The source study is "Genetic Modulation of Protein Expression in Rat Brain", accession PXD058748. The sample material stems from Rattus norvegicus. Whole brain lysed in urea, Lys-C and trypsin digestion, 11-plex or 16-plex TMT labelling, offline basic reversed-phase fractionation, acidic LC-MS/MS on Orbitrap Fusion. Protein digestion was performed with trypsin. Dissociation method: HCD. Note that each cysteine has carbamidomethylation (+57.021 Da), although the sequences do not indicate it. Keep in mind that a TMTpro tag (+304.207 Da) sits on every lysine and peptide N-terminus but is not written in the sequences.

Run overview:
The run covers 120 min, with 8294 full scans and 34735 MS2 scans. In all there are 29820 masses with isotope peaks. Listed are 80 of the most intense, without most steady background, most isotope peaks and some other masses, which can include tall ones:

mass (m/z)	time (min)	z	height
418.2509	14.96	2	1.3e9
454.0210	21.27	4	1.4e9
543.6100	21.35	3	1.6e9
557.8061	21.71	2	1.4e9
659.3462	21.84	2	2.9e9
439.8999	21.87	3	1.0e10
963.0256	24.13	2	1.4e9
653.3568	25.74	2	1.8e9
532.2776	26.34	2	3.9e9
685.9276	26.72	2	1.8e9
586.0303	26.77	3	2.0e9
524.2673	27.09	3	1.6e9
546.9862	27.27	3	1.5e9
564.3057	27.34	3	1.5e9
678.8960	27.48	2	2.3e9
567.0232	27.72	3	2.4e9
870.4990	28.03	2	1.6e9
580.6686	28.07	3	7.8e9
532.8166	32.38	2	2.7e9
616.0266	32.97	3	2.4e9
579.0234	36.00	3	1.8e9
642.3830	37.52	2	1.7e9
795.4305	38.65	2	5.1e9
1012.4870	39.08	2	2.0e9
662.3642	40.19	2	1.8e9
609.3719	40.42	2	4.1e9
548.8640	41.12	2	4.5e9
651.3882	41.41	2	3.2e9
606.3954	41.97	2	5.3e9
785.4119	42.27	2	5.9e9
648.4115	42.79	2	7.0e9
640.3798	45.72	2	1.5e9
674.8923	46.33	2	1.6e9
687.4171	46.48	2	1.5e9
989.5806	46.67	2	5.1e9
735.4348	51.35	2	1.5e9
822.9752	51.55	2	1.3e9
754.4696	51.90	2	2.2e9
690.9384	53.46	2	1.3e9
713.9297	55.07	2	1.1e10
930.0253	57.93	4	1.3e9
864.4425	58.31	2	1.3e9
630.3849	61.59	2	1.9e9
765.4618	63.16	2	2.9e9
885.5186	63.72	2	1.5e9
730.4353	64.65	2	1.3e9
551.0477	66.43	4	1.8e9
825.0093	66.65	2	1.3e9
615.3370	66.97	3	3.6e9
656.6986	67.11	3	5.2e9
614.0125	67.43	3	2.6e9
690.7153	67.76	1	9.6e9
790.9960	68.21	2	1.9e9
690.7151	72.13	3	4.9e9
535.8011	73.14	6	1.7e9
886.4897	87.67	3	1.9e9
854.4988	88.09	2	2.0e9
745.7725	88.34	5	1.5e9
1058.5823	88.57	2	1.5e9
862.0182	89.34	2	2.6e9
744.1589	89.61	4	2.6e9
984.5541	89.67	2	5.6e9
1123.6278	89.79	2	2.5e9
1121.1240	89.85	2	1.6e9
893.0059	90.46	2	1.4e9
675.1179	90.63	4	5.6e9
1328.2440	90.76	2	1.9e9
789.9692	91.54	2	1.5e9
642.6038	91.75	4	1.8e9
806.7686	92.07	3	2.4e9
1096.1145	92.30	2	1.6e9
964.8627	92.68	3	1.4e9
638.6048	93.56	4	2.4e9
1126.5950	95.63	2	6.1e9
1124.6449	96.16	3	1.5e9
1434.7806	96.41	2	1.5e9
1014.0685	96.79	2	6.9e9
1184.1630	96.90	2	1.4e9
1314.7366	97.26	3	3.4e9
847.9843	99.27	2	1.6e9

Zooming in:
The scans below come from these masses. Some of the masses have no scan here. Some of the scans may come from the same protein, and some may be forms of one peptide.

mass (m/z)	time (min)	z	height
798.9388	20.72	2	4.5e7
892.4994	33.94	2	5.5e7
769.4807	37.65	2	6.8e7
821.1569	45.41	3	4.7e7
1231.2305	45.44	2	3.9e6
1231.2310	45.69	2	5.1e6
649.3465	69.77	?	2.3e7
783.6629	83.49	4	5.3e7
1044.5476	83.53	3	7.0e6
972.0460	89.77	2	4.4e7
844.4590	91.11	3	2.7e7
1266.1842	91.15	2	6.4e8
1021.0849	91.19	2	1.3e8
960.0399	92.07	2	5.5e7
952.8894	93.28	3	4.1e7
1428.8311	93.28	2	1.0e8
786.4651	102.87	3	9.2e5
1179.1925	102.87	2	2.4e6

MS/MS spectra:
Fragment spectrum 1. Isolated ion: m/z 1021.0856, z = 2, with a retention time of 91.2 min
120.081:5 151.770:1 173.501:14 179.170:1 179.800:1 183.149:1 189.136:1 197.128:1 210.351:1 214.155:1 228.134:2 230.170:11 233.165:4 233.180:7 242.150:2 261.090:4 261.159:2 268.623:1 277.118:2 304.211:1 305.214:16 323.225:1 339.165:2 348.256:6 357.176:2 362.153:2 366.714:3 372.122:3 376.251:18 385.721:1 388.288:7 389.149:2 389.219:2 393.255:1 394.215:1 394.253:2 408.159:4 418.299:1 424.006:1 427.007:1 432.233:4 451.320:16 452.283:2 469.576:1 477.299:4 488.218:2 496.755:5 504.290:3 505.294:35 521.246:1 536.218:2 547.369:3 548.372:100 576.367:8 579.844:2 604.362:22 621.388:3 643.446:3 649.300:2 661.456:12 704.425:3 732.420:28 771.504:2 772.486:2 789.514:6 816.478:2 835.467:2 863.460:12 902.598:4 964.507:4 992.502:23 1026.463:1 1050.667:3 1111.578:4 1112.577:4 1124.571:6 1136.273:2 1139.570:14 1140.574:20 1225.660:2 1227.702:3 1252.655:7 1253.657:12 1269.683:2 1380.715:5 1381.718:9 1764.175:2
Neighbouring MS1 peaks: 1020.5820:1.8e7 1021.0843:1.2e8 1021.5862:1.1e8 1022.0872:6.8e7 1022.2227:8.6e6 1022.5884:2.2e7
Hits:
#1 AEVQMEFIQLPK 99%
Source protein: Microtubule-associated protein 2 (Map2, P15146)
Fragment annotation: {"120.081": "imm(F)", "214.155": "int(IQ-CO)", "228.134": "int(VQ)", "233.165": "int(FI-CO)", "242.150": "int(IQ)", "261.090": "int(ME)", "261.159": "int(FI)", "277.118": "int(EF)", "305.214": "cleaved tag", "339.165": "int(EVQ-H2O)", "348.256": "a1", "357.176": "int(EVQ)", "376.251": "b1", "389.149": "int(QME)", "389.219": "int(FIQ)", "408.159": "int(MEF)", "451.320": "y1", "452.283": "int(IQLP)", "477.299": "a2", "488.218": "int(EVQM)", "505.294": "b2", "521.246": "int(MEFI)", "536.218": "int(QMEF)", "548.372": "y2", "576.367": "a3", "604.362": "b3", "643.446": "y3-H2O", "661.456": "y3", "704.425": "a4", "732.420": "b4", "771.504": "y4-H2O", "772.486": "y4-NH3", "789.514": "y4", "835.467": "a5", "863.460": "b5", "902.598": "y5", "964.507": "a6", "992.502": "b6", "1111.578": "a7", "1112.577": "a7 13C", "1139.570": "b7", "1252.655": "b8", "1380.715": "b9"}

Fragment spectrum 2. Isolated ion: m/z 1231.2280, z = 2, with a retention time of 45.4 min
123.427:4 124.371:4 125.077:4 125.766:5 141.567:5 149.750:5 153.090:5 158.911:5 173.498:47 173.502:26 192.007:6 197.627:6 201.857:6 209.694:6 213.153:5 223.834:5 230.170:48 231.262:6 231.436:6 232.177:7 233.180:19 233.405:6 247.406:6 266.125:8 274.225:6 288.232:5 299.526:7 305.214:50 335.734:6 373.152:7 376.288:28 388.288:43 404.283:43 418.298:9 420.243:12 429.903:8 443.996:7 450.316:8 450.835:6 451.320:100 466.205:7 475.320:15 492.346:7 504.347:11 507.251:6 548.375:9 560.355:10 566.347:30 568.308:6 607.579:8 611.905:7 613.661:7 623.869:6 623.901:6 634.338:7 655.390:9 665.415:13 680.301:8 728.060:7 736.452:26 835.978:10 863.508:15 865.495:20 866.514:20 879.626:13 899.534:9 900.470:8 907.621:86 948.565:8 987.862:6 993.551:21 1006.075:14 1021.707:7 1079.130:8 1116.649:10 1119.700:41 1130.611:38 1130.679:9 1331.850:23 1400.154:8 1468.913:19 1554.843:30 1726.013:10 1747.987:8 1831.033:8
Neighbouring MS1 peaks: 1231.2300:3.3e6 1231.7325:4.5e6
Hits:
#1 VAKPDLVHQEAVDK 99%
Source protein: Microtubule-associated protein 2 (Map2, P15146)
Fragment annotation: {"266.125": "int(HQ)", "305.214": "cleaved tag", "376.288": "a1", "404.283": "b1", "451.320": "y1", "466.205": "int(HQEA)", "475.320": "b2", "504.347": "int(AK)", "566.347": "y2", "665.415": "y3", "736.452": "y4", "863.508": "b10 2+", "865.495": "y5", "879.626": "a3", "907.621": "b3", "948.565": "b12 2+", "993.551": "y6", "1006.075": "b13 2+", "1119.700": "b5", "1130.611": "y7", "1331.850": "b7", "1468.913": "b8", "1554.843": "y11", "1726.013": "b10"}

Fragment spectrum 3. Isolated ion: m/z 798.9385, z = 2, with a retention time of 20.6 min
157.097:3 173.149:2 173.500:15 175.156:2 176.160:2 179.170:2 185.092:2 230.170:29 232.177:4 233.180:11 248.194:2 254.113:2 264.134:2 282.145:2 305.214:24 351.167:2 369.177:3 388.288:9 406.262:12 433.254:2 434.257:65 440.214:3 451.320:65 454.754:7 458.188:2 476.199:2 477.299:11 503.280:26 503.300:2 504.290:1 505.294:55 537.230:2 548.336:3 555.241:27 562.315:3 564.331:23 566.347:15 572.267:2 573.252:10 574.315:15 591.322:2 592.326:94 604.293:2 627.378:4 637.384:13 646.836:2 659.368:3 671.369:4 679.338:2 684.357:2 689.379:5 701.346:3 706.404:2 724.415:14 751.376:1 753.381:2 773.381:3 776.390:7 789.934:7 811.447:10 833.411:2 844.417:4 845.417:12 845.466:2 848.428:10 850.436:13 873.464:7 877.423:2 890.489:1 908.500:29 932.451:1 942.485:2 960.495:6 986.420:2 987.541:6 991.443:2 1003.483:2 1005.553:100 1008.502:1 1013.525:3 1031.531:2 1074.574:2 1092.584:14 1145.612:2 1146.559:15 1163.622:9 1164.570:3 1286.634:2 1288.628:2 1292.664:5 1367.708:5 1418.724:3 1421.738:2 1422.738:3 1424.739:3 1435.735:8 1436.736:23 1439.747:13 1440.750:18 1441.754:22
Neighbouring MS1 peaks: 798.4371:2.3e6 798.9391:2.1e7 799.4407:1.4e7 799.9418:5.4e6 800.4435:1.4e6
Hits:
#1 EASPPSSADK 99%
Source protein: Microtubule-associated protein 2 (Map2, P15146)
Fragment annotation: {"157.097": "int(SP-CO)", "185.092": "int(SP)", "264.134": "int(SPP-H2O)", "282.145": "int(SPP)", "305.214": "cleaved tag", "369.177": "int(SPPS)", "406.262": "a1", "434.257": "b1", "440.214": "int(PPSSA)", "451.320": "y1", "454.754": "y6 2+", "458.188": "int(PSSAD)", "477.299": "a2", "503.280": "y7 2+", "505.294": "b2", "548.336": "y2-H2O", "555.241": "int(PPSSAD)", "564.331": "a3", "566.347": "y2", "574.315": "b3-H2O", "592.326": "b3", "637.384": "y3", "671.369": "b4-H2O", "689.379": "b4", "706.404": "y4-H2O", "724.415": "y4", "789.934": "p-H2O 2+", "811.447": "y5", "845.466": "a6", "873.464": "b6", "890.489": "y6-H2O", "908.500": "y6", "942.485": "b7-H2O", "960.495": "b7", "987.541": "y7-H2O", "1005.553": "y7", "1013.525": "b8-H2O", "1031.531": "b8", "1074.574": "y8-H2O", "1092.584": "y8", "1145.612": "y9-H2O", "1146.559": "b9", "1163.622": "y9"}

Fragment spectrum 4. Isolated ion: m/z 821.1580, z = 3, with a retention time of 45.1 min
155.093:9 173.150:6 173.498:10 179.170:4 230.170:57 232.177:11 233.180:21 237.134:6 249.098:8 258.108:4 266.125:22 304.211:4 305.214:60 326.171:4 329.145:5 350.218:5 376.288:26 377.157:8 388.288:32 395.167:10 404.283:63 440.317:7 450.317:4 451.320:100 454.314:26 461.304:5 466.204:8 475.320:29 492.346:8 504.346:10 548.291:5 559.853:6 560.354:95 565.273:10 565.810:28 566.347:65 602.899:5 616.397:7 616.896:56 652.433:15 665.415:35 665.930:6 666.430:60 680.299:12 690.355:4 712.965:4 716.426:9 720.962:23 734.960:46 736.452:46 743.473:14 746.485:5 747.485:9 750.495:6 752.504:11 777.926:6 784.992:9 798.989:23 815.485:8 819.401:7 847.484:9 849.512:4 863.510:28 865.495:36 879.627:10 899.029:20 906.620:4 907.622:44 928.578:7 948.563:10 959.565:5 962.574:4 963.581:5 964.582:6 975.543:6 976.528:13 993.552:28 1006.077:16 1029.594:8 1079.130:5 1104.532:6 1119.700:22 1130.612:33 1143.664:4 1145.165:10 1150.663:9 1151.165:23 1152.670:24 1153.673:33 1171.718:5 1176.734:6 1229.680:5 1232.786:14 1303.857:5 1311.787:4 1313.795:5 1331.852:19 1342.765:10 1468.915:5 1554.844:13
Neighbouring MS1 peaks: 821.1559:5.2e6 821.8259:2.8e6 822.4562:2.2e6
The same neutral mass as scan 2, in a different charge state and at about the same time. Shared peaks include scan 2's y1, y2, y3, y4, y5, y6, y7 and y11.
Hits:
#1 VAKPDLVHQEAVDK 99%
Source protein: Microtubule-associated protein 2 (Map2, P15146)
Fragment annotation: {"237.134": "int(VH)", "258.108": "int(QE)", "266.125": "int(HQ)", "305.214": "cleaved tag", "326.171": "int(PDL)", "329.145": "int(QEA)", "350.218": "int(LVH)", "376.288": "a1", "377.157": "int(HQE-H2O)", "395.167": "int(HQE)", "404.283": "b1", "451.320": "y1", "454.314": "b3 2+", "466.204": "int(HQEA)", "475.320": "b2", "504.346": "int(AK)", "560.354": "b5 2+", "565.810": "y7 2+", "566.347": "y2", "616.896": "b6 2+", "665.415": "y3", "666.430": "b7 2+", "690.355": "int(PDLVHQ)", "716.426": "int(AKPD)", "734.960": "b8 2+", "736.452": "y4", "777.926": "y11 2+", "798.989": "b9 2+", "815.485": "p-NH3 3+", "847.484": "y5-H2O", "863.510": "b10 2+", "865.495": "y5", "879.627": "a3", "899.029": "b11 2+", "907.622": "b3", "948.563": "b12 2+", "975.543": "y6-H2O", "976.528": "y6-NH3", "993.552": "y6", "1006.077": "b13 2+", "1029.594": "y13 2+", "1119.700": "b5", "1130.612": "y7", "1229.680": "y8", "1232.786": "b6", "1303.857": "a7", "1331.852": "b7", "1342.765": "y9", "1468.915": "b8", "1554.844": "y11"}

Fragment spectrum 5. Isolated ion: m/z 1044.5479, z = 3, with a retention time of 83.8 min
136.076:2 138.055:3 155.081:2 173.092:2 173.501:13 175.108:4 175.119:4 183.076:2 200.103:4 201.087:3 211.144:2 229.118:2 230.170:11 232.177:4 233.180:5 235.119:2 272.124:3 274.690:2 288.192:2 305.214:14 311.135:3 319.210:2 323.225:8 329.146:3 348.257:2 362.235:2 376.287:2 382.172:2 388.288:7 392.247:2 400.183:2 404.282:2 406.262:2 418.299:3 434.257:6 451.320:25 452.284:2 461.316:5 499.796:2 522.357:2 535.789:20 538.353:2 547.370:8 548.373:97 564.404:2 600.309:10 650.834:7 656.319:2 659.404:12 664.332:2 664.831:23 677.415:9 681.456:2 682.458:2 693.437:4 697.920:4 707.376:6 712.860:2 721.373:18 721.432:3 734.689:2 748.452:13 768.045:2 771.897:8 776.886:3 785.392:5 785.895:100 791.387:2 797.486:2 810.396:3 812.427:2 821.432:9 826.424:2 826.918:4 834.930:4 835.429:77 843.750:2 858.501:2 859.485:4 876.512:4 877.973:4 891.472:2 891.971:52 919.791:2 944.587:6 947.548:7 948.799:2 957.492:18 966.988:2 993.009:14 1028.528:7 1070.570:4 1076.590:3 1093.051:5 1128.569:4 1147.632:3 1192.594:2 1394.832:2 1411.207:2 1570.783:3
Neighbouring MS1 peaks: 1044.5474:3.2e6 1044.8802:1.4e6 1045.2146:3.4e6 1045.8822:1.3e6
Hits:
#1 RPYPHDEELEVLMAAEAQAEPK 99%
Source protein: Microtubule-associated protein 2 (Map2, P15146)
Fragment annotation: {"136.076": "imm(Y)", "173.092": "int(AE-CO)", "183.076": "int(AE-H2O)", "200.103": "int(AQ)", "201.087": "int(AE)", "229.118": "int(EV)", "235.119": "int(PH)", "272.124": "int(AAE)", "274.690": "y2 2+", "305.214": "cleaved tag", "311.135": "int(EAQ-H2O)", "329.146": "int(EAQ)", "400.183": "int(AEAQ)", "451.320": "y1", "461.316": "b1", "535.789": "b6 2+", "548.373": "y2", "600.309": "b7 2+", "656.319": "b8-NH3 2+", "659.404": "y3-H2O", "664.831": "b8 2+", "677.415": "y3", "693.437": "a3", "712.860": "b9-NH3 2+", "721.373": "b9 2+", "721.432": "b3", "748.452": "y4", "776.886": "b10-H2O 2+", "785.895": "b10 2+", "826.424": "b11-H2O 2+", "826.918": "b11-NH3 2+", "835.429": "b11 2+", "858.501": "y5-H2O", "859.485": "y5-NH3", "876.512": "y5", "891.971": "b12 2+", "947.548": "y6", "957.492": "b13 2+", "993.009": "b14 2+", "1028.528": "b15 2+", "1070.570": "b6", "1076.590": "y7", "1093.051": "b16 2+", "1128.569": "b17 2+", "1147.632": "y8", "1192.594": "b18 2+", "1570.783": "b10"}

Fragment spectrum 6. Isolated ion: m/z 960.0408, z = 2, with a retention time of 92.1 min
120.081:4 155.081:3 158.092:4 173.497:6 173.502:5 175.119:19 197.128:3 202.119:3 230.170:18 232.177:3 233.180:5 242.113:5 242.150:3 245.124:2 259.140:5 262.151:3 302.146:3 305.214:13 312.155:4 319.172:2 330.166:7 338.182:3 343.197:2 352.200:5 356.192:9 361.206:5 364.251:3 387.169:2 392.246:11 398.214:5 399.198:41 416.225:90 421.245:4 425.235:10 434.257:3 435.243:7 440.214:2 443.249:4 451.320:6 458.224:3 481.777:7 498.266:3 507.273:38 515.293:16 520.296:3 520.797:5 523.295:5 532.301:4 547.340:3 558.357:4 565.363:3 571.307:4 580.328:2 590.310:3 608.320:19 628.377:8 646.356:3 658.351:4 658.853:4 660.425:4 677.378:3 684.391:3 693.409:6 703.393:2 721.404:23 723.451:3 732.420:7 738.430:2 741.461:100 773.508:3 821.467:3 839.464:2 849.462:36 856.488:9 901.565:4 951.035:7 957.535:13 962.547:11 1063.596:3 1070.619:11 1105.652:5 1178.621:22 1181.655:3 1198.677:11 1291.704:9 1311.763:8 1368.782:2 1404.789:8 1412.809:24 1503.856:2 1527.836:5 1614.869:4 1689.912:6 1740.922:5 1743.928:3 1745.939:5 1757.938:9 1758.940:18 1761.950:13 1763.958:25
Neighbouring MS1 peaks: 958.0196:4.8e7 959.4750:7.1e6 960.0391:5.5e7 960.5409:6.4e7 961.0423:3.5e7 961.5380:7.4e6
Hits:
#1 SDTLQITDLLVPGSR 99%
Source protein: Microtubule-associated protein 2 (Map2, P15146)
Fragment annotation: {"155.081": "int(PG)", "158.092": "y1-NH3", "175.119": "y1", "197.128": "int(VP)", "242.113": "int(PGS)", "242.150": "int(LQ)", "245.124": "y2-NH3", "262.151": "y2", "302.146": "y3-NH3", "305.214": "cleaved tag", "312.155": "int(DTL-H2O)", "319.172": "y3", "330.166": "int(DTL)", "343.197": "int(TLQ)", "364.251": "a1", "392.246": "b1", "398.214": "y4-H2O", "399.198": "y4-NH3", "416.225": "y4", "443.249": "int(ITDL)", "458.224": "int(DTLQ)", "498.266": "y5-NH3", "507.273": "b2", "515.293": "y5", "580.328": "a3", "590.310": "b3-H2O", "608.320": "b3", "628.377": "y6", "693.409": "a4", "703.393": "b4-H2O", "721.404": "b4", "723.451": "y7-H2O", "741.461": "y7", "821.467": "a5", "839.464": "y8-NH3", "849.462": "b5", "856.488": "y8", "951.035": "p-H2O 2+", "957.535": "y9", "962.547": "b6", "1063.596": "b7", "1070.619": "y10", "1178.621": "b8", "1181.655": "y11-NH3", "1198.677": "y11", "1291.704": "b9", "1311.763": "y12", "1404.789": "b10", "1412.809": "y13", "1503.856": "b11", "1527.836": "y14"}

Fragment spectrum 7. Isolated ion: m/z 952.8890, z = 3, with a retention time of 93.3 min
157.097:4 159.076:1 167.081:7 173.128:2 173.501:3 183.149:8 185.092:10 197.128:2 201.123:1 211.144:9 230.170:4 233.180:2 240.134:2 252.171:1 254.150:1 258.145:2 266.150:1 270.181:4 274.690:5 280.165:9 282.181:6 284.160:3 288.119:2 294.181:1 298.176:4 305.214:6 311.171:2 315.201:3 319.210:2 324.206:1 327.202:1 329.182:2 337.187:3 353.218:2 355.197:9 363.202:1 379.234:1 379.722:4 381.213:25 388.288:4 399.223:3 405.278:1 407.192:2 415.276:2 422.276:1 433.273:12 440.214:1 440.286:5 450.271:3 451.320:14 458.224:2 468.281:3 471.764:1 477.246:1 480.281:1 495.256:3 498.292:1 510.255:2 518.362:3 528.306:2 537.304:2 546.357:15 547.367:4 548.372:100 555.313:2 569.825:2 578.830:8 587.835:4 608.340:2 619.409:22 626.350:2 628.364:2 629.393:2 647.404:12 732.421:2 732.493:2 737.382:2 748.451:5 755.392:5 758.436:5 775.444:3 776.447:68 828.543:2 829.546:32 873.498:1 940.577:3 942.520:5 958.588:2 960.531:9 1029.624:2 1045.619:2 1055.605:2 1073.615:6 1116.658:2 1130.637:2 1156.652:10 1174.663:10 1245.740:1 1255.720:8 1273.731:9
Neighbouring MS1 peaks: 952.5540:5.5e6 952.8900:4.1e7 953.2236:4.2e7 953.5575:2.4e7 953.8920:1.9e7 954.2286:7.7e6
Hits:
#1 QITEPSITVPSIGLSAEPLAPK 99%
Source protein: Microtubule-associated protein 2 (Map2, P15146)
Fragment annotation: {"157.097": "int(PS-CO)", "159.076": "int(SA)", "167.081": "int(PS-H2O)", "173.128": "int(SI-CO)", "183.149": "int(PL-CO)", "185.092": "int(PS)", "197.128": "int(VP)", "201.123": "int(SI)", "211.144": "int(PL)", "240.134": "int(SIG-H2O)", "258.145": "int(SIG)", "266.150": "int(VPS-H2O)", "274.690": "y2 2+", "280.165": "int(PSI-H2O)", "282.181": "int(PLA)", "284.160": "int(VPS)", "288.119": "int(SAE)", "298.176": "int(PSI)", "305.214": "cleaved tag", "329.182": "int(GLSA)", "355.197": "int(PSIG)", "379.234": "int(PLAP)", "399.223": "int(PSIT)", "405.278": "a1", "415.276": "y5 2+", "433.273": "b1", "451.320": "y1", "468.281": "int(PSIGL)", "498.292": "int(PSITV)", "518.362": "a2", "546.357": "b2", "548.372": "y2", "555.313": "int(PSIGLS)", "619.409": "y3", "629.393": "b3-H2O", "647.404": "b3", "732.493": "y4", "748.451": "a4", "758.436": "b4-H2O", "776.447": "b4", "829.546": "y5", "873.498": "b5", "940.577": "y6-H2O", "942.520": "b6-H2O", "958.588": "y6", "960.531": "b6", "1029.624": "y7", "1045.619": "a7", "1055.605": "b7-H2O", "1073.615": "b7", "1116.658": "y8", "1156.652": "b8-H2O", "1174.663": "b8", "1245.740": "a9", "1255.720": "b9-H2O", "1273.731": "b9"}

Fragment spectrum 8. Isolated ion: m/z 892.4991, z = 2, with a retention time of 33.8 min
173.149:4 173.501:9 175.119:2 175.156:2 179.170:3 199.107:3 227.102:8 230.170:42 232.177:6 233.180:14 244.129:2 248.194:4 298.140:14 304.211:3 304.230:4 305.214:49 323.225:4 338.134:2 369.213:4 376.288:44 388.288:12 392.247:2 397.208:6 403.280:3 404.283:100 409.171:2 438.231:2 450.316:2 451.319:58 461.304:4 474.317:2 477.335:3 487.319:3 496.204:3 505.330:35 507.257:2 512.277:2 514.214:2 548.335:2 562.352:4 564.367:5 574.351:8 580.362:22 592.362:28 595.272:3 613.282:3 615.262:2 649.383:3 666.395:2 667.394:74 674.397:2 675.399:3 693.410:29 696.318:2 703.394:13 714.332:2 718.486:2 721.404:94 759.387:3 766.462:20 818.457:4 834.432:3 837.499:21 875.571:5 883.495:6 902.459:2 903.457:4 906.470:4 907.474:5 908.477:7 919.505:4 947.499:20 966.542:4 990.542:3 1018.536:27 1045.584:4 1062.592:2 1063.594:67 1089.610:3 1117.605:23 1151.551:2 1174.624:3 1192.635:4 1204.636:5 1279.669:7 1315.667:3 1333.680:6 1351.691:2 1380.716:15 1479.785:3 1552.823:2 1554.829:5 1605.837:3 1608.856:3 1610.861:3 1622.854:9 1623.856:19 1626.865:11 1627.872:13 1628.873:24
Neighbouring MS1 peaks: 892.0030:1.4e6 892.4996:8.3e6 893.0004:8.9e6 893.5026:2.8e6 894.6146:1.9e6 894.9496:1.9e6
Hits:
#1 VTSEPEAVSEK 99%
Source protein: Microtubule-associated protein 2 (Map2, P15146)
Fragment annotation: {"199.107": "int(EP-CO)", "227.102": "int(EP)", "298.140": "int(PEA)", "305.214": "cleaved tag", "376.288": "a1", "397.208": "int(PEAV)", "404.283": "b1", "451.319": "y1", "477.335": "a2", "487.319": "b2-H2O", "505.330": "b2", "562.352": "y2-H2O", "564.367": "a3", "574.351": "b3-H2O", "580.362": "y2", "592.362": "b3", "613.282": "int(PEAVSE)", "649.383": "y3-H2O", "667.394": "y3", "693.410": "a4", "703.394": "b4-H2O", "721.404": "b4", "766.462": "y4", "818.457": "b5", "837.499": "y5", "883.495": "p-H2O 2+", "919.505": "a6", "947.499": "b6", "966.542": "y6", "990.542": "a7", "1018.536": "b7", "1045.584": "y7-H2O", "1063.594": "y7", "1089.610": "a8", "1117.605": "b8", "1174.624": "y8-H2O", "1192.635": "y8", "1204.636": "b9", "1279.669": "y9", "1315.667": "b10-H2O", "1333.680": "b10", "1380.716": "y10"}

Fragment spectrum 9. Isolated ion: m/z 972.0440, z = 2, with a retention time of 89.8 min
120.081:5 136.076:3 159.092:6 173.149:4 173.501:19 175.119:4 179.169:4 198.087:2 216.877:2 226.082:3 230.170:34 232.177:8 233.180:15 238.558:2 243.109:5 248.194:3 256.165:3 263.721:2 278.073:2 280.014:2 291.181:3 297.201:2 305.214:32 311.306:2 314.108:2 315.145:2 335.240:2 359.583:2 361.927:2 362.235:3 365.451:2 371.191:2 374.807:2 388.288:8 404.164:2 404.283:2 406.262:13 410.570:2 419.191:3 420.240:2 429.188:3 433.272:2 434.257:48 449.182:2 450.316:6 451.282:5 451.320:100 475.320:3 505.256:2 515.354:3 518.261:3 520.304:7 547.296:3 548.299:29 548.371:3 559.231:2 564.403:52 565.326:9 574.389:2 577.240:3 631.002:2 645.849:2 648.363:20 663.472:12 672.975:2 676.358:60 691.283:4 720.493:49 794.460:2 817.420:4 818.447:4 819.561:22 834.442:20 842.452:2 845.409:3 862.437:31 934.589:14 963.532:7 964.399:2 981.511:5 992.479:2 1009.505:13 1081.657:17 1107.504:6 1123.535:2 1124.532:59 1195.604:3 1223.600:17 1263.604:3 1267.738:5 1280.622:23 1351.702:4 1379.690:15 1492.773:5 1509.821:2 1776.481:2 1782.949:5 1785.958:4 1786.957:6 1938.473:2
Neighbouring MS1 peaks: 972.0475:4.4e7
Hits:
#1 ENQWFDVGVIK 99%
Source protein: Host cell factor 1 (Hcfc1, D3ZN95)
Fragment annotation: {"120.081": "imm(F)", "159.092": "imm(W)", "243.109": "int(NQ)", "256.165": "int(VGV)", "305.214": "cleaved tag", "315.145": "int(QW)", "371.191": "int(DVGV)", "406.262": "a1", "419.191": "int(FDVG)", "429.188": "int(NQW)", "434.257": "b1", "449.182": "int(WFD)", "451.320": "y1", "520.304": "a2", "548.299": "b2", "564.403": "y2", "577.240": "int(QWFD)", "648.363": "a3", "663.472": "y3", "676.358": "b3", "720.493": "y4", "819.561": "y5", "834.442": "a4", "845.409": "b4-NH3", "862.437": "b4", "934.589": "y6", "963.532": "p-NH3 2+", "981.511": "a5", "992.479": "b5-NH3", "1009.505": "b5", "1081.657": "y7", "1107.504": "b6-NH3", "1124.532": "b6", "1195.604": "a7", "1223.600": "b7", "1263.604": "b8-NH3", "1267.738": "y8", "1280.622": "b8", "1351.702": "a9", "1379.690": "b9", "1492.773": "b10"}

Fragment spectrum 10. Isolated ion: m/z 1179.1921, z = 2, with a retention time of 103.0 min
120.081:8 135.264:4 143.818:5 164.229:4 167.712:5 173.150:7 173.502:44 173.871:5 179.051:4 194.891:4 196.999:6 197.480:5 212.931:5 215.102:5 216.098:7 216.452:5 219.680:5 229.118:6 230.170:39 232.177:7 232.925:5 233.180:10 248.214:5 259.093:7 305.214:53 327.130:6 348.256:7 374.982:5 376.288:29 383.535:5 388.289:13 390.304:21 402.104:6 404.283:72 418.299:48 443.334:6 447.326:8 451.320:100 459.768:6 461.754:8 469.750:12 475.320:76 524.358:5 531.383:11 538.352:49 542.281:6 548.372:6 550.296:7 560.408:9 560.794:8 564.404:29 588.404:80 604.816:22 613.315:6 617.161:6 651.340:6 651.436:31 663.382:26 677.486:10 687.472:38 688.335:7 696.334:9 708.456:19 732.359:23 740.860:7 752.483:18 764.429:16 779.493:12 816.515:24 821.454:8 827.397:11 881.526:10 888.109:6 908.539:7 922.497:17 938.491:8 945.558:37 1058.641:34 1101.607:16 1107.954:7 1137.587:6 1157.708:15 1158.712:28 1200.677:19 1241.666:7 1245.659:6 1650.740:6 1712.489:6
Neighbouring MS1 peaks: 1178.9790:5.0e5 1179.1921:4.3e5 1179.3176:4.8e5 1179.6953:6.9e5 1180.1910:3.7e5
Hits:
#1 VAIVEELVVGYETSLK 99%
Source protein: N(alpha)-acetyltransferase 15, NatA auxiliary subunit (Naa15, D3ZD89)
Fragment annotation: {"229.118": "int(VE)", "259.093": "int(EE)", "305.214": "cleaved tag", "376.288": "a1", "404.283": "b1", "447.326": "a2", "451.320": "y1", "475.320": "b2", "560.408": "a3", "564.404": "y2", "588.404": "b3", "651.436": "y3", "687.472": "b4", "752.483": "y4", "816.515": "b5", "881.526": "y5", "945.558": "b6", "1058.641": "b7", "1101.607": "y7", "1157.708": "b8", "1200.677": "y8"}

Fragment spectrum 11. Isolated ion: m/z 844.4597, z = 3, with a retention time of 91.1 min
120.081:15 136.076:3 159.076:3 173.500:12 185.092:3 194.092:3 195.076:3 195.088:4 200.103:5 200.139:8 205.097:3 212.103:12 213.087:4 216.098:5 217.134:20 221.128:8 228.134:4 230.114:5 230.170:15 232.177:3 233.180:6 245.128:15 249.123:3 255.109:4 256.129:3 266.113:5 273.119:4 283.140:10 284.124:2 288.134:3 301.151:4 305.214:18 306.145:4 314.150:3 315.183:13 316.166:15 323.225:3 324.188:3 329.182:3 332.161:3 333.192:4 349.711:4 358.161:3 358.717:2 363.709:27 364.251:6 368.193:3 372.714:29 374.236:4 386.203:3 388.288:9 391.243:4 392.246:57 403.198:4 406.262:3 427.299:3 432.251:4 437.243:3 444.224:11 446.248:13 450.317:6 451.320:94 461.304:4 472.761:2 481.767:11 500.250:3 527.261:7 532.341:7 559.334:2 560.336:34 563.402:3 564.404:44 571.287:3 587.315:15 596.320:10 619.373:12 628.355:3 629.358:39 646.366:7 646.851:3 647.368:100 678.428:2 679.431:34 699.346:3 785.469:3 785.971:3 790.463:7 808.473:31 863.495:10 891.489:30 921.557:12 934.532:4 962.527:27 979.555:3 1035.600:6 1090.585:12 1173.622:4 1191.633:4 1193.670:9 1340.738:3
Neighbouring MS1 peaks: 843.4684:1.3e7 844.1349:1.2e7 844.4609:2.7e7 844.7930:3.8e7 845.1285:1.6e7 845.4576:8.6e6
Hits:
#1 SPASPFAQTFGTNLEDIK 99%
Source protein: Microtubule-associated protein 2 (Map2, P15146)
Fragment annotation: {"120.081": "imm(F)", "159.076": "int(AS)", "185.092": "int(SP)", "200.103": "int(AQ)", "200.139": "int(NL-CO)", "205.097": "int(FG)", "212.103": "int(QT-H2O)", "216.098": "int(TN)", "217.134": "int(PF-CO)", "221.128": "int(TF-CO)", "228.134": "int(NL)", "230.114": "int(QT)", "245.128": "int(PF)", "249.123": "int(TF)", "255.109": "int(GTN-H2O)", "256.129": "int(PAS)", "273.119": "int(GTN)", "283.140": "int(AQT-H2O)", "288.134": "int(TFG-H2O)", "301.151": "int(AQT)", "305.214": "cleaved tag", "306.145": "int(TFG)", "314.150": "int(SPF-H2O)", "316.166": "int(PFA)", "329.182": "int(TNL)", "332.161": "int(SPF)", "358.161": "int(LED)", "364.251": "a1", "386.203": "int(GTNL)", "392.246": "b1", "403.198": "int(ASPF)", "444.224": "int(PFAQ)", "451.320": "y1", "461.304": "a2", "500.250": "int(PASPF)", "532.341": "a3", "560.336": "b3", "564.404": "y2", "571.287": "int(PASPFA)", "619.373": "a4", "629.358": "b4-H2O", "647.368": "b4", "679.431": "y3", "790.463": "y4-H2O", "808.473": "y4", "863.495": "a6", "891.489": "b6", "921.557": "y5", "934.532": "a7", "962.527": "b7", "1035.600": "y6", "1090.585": "b8", "1173.622": "b9-H2O", "1191.633": "b9", "1193.670": "y8", "1340.738": "y9"}

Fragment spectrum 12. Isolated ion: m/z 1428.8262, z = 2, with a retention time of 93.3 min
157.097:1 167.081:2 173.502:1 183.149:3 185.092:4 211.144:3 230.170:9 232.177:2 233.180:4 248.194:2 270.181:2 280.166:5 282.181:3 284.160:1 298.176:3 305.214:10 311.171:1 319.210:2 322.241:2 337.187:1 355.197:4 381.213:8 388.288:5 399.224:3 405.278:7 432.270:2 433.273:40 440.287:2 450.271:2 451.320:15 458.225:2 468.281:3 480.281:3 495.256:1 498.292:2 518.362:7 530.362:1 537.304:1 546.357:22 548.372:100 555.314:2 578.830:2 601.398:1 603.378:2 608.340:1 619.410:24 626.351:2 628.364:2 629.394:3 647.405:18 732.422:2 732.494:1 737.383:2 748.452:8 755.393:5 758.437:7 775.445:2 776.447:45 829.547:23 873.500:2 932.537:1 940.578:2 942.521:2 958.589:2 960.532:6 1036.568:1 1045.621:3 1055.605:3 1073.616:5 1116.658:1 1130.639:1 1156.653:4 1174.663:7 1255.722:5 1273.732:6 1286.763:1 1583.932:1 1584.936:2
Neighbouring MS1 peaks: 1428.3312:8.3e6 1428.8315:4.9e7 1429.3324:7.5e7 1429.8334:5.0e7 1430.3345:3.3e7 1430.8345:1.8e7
Same neutral mass as scan 7, in a different charge state and at about the same time. The peaks in common include scan 7's b9, y1, y2, y3, y4, y5, y6 and y8.
Hits:
#1 QITEPSITVPSIGLSAEPLAPK 98%
Source protein: Microtubule-associated protein 2 (Map2, P15146)
Fragment annotation: {"157.097": "int(PS-CO)", "167.081": "int(PS-H2O)", "183.149": "int(PL-CO)", "185.092": "int(PS)", "211.144": "int(PL)", "280.166": "int(PSI-H2O)", "282.181": "int(PLA)", "284.160": "int(VPS)", "298.176": "int(PSI)", "305.214": "cleaved tag", "355.197": "int(PSIG)", "399.224": "int(PSIT)", "405.278": "a1", "433.273": "b1", "451.320": "y1", "468.281": "int(PSIGL)", "498.292": "int(PSITV)", "518.362": "a2", "530.362": "y2-H2O", "546.357": "b2", "548.372": "y2", "555.314": "int(PSIGLS)", "601.398": "y3-H2O", "619.410": "y3", "629.394": "b3-H2O", "647.405": "b3", "732.494": "y4", "748.452": "a4", "758.437": "b4-H2O", "776.447": "b4", "829.547": "y5", "873.500": "b5", "932.537": "a6", "940.578": "y6-H2O", "942.521": "b6-H2O", "958.589": "y6", "960.532": "b6", "1045.621": "a7", "1055.605": "b7-H2O", "1073.616": "b7", "1116.658": "y8", "1156.653": "b8-H2O", "1174.663": "b8", "1255.722": "b9-H2O", "1273.732": "b9", "1286.763": "y10", "1583.932": "y13", "1584.936": "y13 13C"}

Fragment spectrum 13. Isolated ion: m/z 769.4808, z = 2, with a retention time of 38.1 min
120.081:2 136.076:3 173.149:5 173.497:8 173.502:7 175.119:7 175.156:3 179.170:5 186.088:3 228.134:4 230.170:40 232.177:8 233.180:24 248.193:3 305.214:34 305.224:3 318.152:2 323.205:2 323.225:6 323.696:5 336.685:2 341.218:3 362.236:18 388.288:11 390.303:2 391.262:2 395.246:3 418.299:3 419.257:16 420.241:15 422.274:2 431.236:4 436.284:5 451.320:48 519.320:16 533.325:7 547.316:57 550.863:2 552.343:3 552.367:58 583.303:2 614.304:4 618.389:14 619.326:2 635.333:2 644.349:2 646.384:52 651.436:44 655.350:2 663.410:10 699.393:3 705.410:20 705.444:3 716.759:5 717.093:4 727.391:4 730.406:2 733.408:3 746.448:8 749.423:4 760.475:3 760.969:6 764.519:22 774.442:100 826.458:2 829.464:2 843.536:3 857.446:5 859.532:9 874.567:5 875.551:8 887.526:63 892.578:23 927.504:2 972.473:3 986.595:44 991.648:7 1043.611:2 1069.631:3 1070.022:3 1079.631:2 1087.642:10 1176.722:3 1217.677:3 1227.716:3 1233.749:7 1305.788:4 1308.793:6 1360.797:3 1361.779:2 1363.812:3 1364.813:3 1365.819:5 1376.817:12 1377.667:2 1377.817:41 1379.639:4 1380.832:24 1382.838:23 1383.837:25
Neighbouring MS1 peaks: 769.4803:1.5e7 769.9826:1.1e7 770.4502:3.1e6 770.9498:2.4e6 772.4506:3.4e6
Hits:
#1 GGQVQIVTK 99%
Source protein: a variant or close relative of Microtubule-associated protein 2 (Map2, P15146)
Fragment annotation: {"186.088": "int(GQ)", "228.134": "int(QV)", "305.214": "cleaved tag", "341.218": "int(VQI)", "362.236": "b1", "391.262": "a2", "419.257": "b2", "451.320": "y1", "519.320": "a3", "547.316": "b3", "552.367": "y2", "618.389": "a4", "646.384": "b4", "651.436": "y3", "746.448": "a5", "760.475": "p-H2O 2+", "760.969": "p-NH3 2+", "764.519": "y4", "774.442": "b5", "859.532": "a6", "874.567": "y5-H2O", "875.551": "y5-NH3", "887.526": "b6", "892.578": "y5", "986.595": "b7", "991.648": "y6", "1069.631": "b8-H2O", "1087.642": "b8", "1176.722": "y8"}

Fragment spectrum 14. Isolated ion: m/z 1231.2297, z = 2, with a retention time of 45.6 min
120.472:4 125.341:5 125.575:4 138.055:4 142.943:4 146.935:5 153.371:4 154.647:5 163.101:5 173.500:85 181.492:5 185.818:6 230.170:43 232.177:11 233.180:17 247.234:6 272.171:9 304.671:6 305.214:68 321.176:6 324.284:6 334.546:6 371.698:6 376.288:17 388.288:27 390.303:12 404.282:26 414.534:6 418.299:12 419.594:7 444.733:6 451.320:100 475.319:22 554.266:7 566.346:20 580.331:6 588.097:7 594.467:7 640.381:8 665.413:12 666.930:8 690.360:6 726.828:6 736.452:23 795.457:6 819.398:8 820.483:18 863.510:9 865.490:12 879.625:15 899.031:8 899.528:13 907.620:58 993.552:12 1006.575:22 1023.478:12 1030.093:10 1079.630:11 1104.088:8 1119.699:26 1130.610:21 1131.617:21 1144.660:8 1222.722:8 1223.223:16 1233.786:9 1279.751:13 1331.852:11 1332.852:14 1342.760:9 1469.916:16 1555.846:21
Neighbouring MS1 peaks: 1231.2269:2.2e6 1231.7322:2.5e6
Same precursor as scan 2 and at about the same time. Shared peaks include scan 2's b10 2+, y1, y2, y3, y4, y5, y6 and y7.
Hits:
#1 VAKPDLVHQEAVDK 99%
Source protein: Microtubule-associated protein 2 (Map2, P15146)
Fragment annotation: {"305.214": "cleaved tag", "376.288": "a1", "404.282": "b1", "451.320": "y1", "475.319": "b2", "566.346": "y2", "665.413": "y3", "690.360": "int(PDLVHQ)", "736.452": "y4", "863.510": "b10 2+", "865.490": "y5", "879.625": "a3", "899.031": "b11 2+", "899.528": "b11 2+ 13C", "907.620": "b3", "993.552": "y6", "1119.699": "b5", "1130.610": "y7", "1131.617": "y7 13C", "1222.722": "p-NH3 2+", "1223.223": "p-NH3 2+ 13C", "1331.852": "b7", "1332.852": "b7 13C", "1342.760": "y9"}

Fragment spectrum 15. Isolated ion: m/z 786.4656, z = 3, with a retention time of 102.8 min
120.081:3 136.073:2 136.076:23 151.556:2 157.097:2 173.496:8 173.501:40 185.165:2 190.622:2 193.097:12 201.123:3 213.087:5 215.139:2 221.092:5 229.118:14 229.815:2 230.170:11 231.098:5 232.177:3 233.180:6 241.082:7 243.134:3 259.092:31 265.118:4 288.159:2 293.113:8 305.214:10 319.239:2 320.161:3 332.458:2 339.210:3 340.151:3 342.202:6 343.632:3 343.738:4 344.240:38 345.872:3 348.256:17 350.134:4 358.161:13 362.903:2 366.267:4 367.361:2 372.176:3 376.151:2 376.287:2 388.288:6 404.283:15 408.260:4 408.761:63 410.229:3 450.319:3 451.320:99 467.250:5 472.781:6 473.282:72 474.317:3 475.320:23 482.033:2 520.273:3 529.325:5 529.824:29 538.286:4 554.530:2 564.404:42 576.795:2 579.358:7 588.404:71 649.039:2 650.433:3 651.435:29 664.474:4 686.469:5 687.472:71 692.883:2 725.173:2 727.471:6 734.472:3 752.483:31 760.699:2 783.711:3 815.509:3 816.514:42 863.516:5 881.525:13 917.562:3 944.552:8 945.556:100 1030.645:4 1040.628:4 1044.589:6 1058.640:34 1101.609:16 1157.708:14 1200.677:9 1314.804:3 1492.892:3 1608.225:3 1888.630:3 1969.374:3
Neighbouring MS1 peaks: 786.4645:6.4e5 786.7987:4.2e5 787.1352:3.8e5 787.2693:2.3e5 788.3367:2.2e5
The same neutral mass as scan 10, in a different charge state and at about the same time. The peaks in common include that scan's b8, y1, y2, y3, y4, y5, y7 and y8.
Hits:
#1 VAIVEELVVGYETSLK 99%
Source protein: N(alpha)-acetyltransferase 15, NatA auxiliary subunit (Naa15, D3ZD89)
Fragment annotation: {"136.076": "imm(Y)", "157.097": "int(VG)", "193.097": "int(GY-CO)", "201.123": "int(SL)", "213.087": "int(ET-H2O)", "215.139": "int(EL-CO)", "221.092": "int(GY)", "229.118": "int(VE)", "231.098": "int(ET)", "241.082": "int(EE-H2O)", "243.134": "int(EL)", "259.092": "int(EE)", "265.118": "int(YE-CO)", "293.113": "int(YE)", "305.214": "cleaved tag", "320.161": "int(VGY)", "340.151": "int(VEE-H2O)", "342.202": "int(IVE)", "350.134": "int(GYE)", "358.161": "int(VEE)", "372.176": "int(EEL)", "376.287": "a1", "404.283": "b1", "451.320": "y1", "475.320": "b2", "564.404": "y2", "588.404": "b3", "651.435": "y3", "687.472": "b4", "734.472": "y4-H2O", "752.483": "y4", "816.514": "b5", "863.516": "y5-H2O", "881.525": "y5", "917.562": "a6", "945.556": "b6", "1030.645": "a7", "1040.628": "b7-H2O", "1044.589": "y6", "1058.640": "b7", "1101.609": "y7", "1157.708": "b8", "1200.677": "y8"}

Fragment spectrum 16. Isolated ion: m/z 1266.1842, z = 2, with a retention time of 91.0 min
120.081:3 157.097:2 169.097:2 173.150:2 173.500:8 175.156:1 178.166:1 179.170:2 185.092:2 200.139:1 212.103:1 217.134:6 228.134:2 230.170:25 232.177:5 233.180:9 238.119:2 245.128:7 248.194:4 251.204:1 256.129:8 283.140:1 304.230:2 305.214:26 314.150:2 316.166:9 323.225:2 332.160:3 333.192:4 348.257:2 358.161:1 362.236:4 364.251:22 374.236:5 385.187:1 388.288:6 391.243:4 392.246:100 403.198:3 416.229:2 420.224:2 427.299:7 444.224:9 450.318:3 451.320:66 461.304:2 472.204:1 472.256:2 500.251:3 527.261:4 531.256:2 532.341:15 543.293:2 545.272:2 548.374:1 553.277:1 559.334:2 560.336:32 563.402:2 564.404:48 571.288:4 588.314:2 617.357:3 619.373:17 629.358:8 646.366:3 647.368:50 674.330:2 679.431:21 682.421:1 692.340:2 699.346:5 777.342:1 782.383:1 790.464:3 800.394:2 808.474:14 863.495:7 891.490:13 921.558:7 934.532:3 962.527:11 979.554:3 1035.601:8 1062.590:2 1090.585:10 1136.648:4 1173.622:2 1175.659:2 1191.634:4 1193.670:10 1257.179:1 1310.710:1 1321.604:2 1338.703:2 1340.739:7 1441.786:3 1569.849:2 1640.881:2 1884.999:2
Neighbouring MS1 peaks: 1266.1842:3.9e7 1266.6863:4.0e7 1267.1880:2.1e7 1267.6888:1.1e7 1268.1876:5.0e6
The same neutral mass as scan 11, in a different charge state and at about the same time. Shared peaks include scan 11's y1, y2, y3, y4, y5, y6, y8 and y9.
Hits:
#1 SPASPFAQTFGTNLEDIK 99%
Source protein: Microtubule-associated protein 2 (Map2, P15146)
Fragment annotation: {"120.081": "imm(F)", "157.097": "int(SP-CO)", "169.097": "int(PA)", "185.092": "int(SP)", "200.139": "int(NL-CO)", "217.134": "int(PF-CO)", "228.134": "int(NL)", "238.119": "int(PAS-H2O)", "245.128": "int(PF)", "256.129": "int(PAS)", "305.214": "cleaved tag", "314.150": "int(SPF-H2O)", "316.166": "int(PFA)", "332.160": "int(SPF)", "358.161": "int(LED)", "364.251": "a1", "392.246": "b1", "403.198": "int(ASPF)", "444.224": "int(PFAQ)", "451.320": "y1", "461.304": "a2", "472.204": "int(NLED)", "500.251": "int(PASPF)", "532.341": "a3", "545.272": "int(PFAQT)", "560.336": "b3", "564.404": "y2", "571.288": "int(PASPFA)", "619.373": "a4", "629.358": "b4-H2O", "647.368": "b4", "679.431": "y3", "692.340": "int(PFAQTF)", "790.464": "y4-H2O", "808.474": "y4", "863.495": "a6", "891.490": "b6", "921.558": "y5", "934.532": "a7", "962.527": "b7", "1035.601": "y6", "1062.590": "a8", "1090.585": "b8", "1136.648": "y7", "1173.622": "b9-H2O", "1175.659": "y8-H2O", "1191.634": "b9", "1193.670": "y8", "1257.179": "p-H2O 2+", "1310.710": "a10", "1338.703": "b10", "1340.739": "y9", "1441.786": "y10", "1569.849": "y11", "1640.881": "y12", "1884.999": "y14"}

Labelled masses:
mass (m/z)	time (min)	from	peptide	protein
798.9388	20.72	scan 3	EASPPSSADK	Map2
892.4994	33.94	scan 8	VTSEPEAVSEK	Map2
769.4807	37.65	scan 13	GGQVQIVTK	a variant or close relative of Map2
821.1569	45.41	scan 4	VAKPDLVHQEAVDK	Map2
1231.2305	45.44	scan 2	VAKPDLVHQEAVDK	Map2
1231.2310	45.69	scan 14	VAKPDLVHQEAVDK	Map2
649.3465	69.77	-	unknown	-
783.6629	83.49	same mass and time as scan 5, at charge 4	RPYPHDEELEVLMAAEAQAEPK	Map2
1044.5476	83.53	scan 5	RPYPHDEELEVLMAAEAQAEPK	Map2
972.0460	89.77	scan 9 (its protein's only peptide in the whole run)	ENQWFDVGVIK	Hcfc1 (rests on one peptide)
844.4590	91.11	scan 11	SPASPFAQTFGTNLEDIK	Map2
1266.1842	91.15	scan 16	SPASPFAQTFGTNLEDIK	Map2
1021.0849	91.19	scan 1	AEVQMEFIQLPK	Map2
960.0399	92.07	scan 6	SDTLQITDLLVPGSR	Map2
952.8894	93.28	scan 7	QITEPSITVPSIGLSAEPLAPK	Map2
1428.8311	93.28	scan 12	QITEPSITVPSIGLSAEPLAPK	Map2
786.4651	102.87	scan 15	VAIVEELVVGYETSLK	Naa15
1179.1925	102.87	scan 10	VAIVEELVVGYETSLK	Naa15

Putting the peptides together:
- Scans 1, 2, 3, 4, 5, 6, 7, 8, 11, 12, 13, 14 and 16: 9 peptides of Microtubule-associated protein 2 (Map2, P15146) or of its close relatives.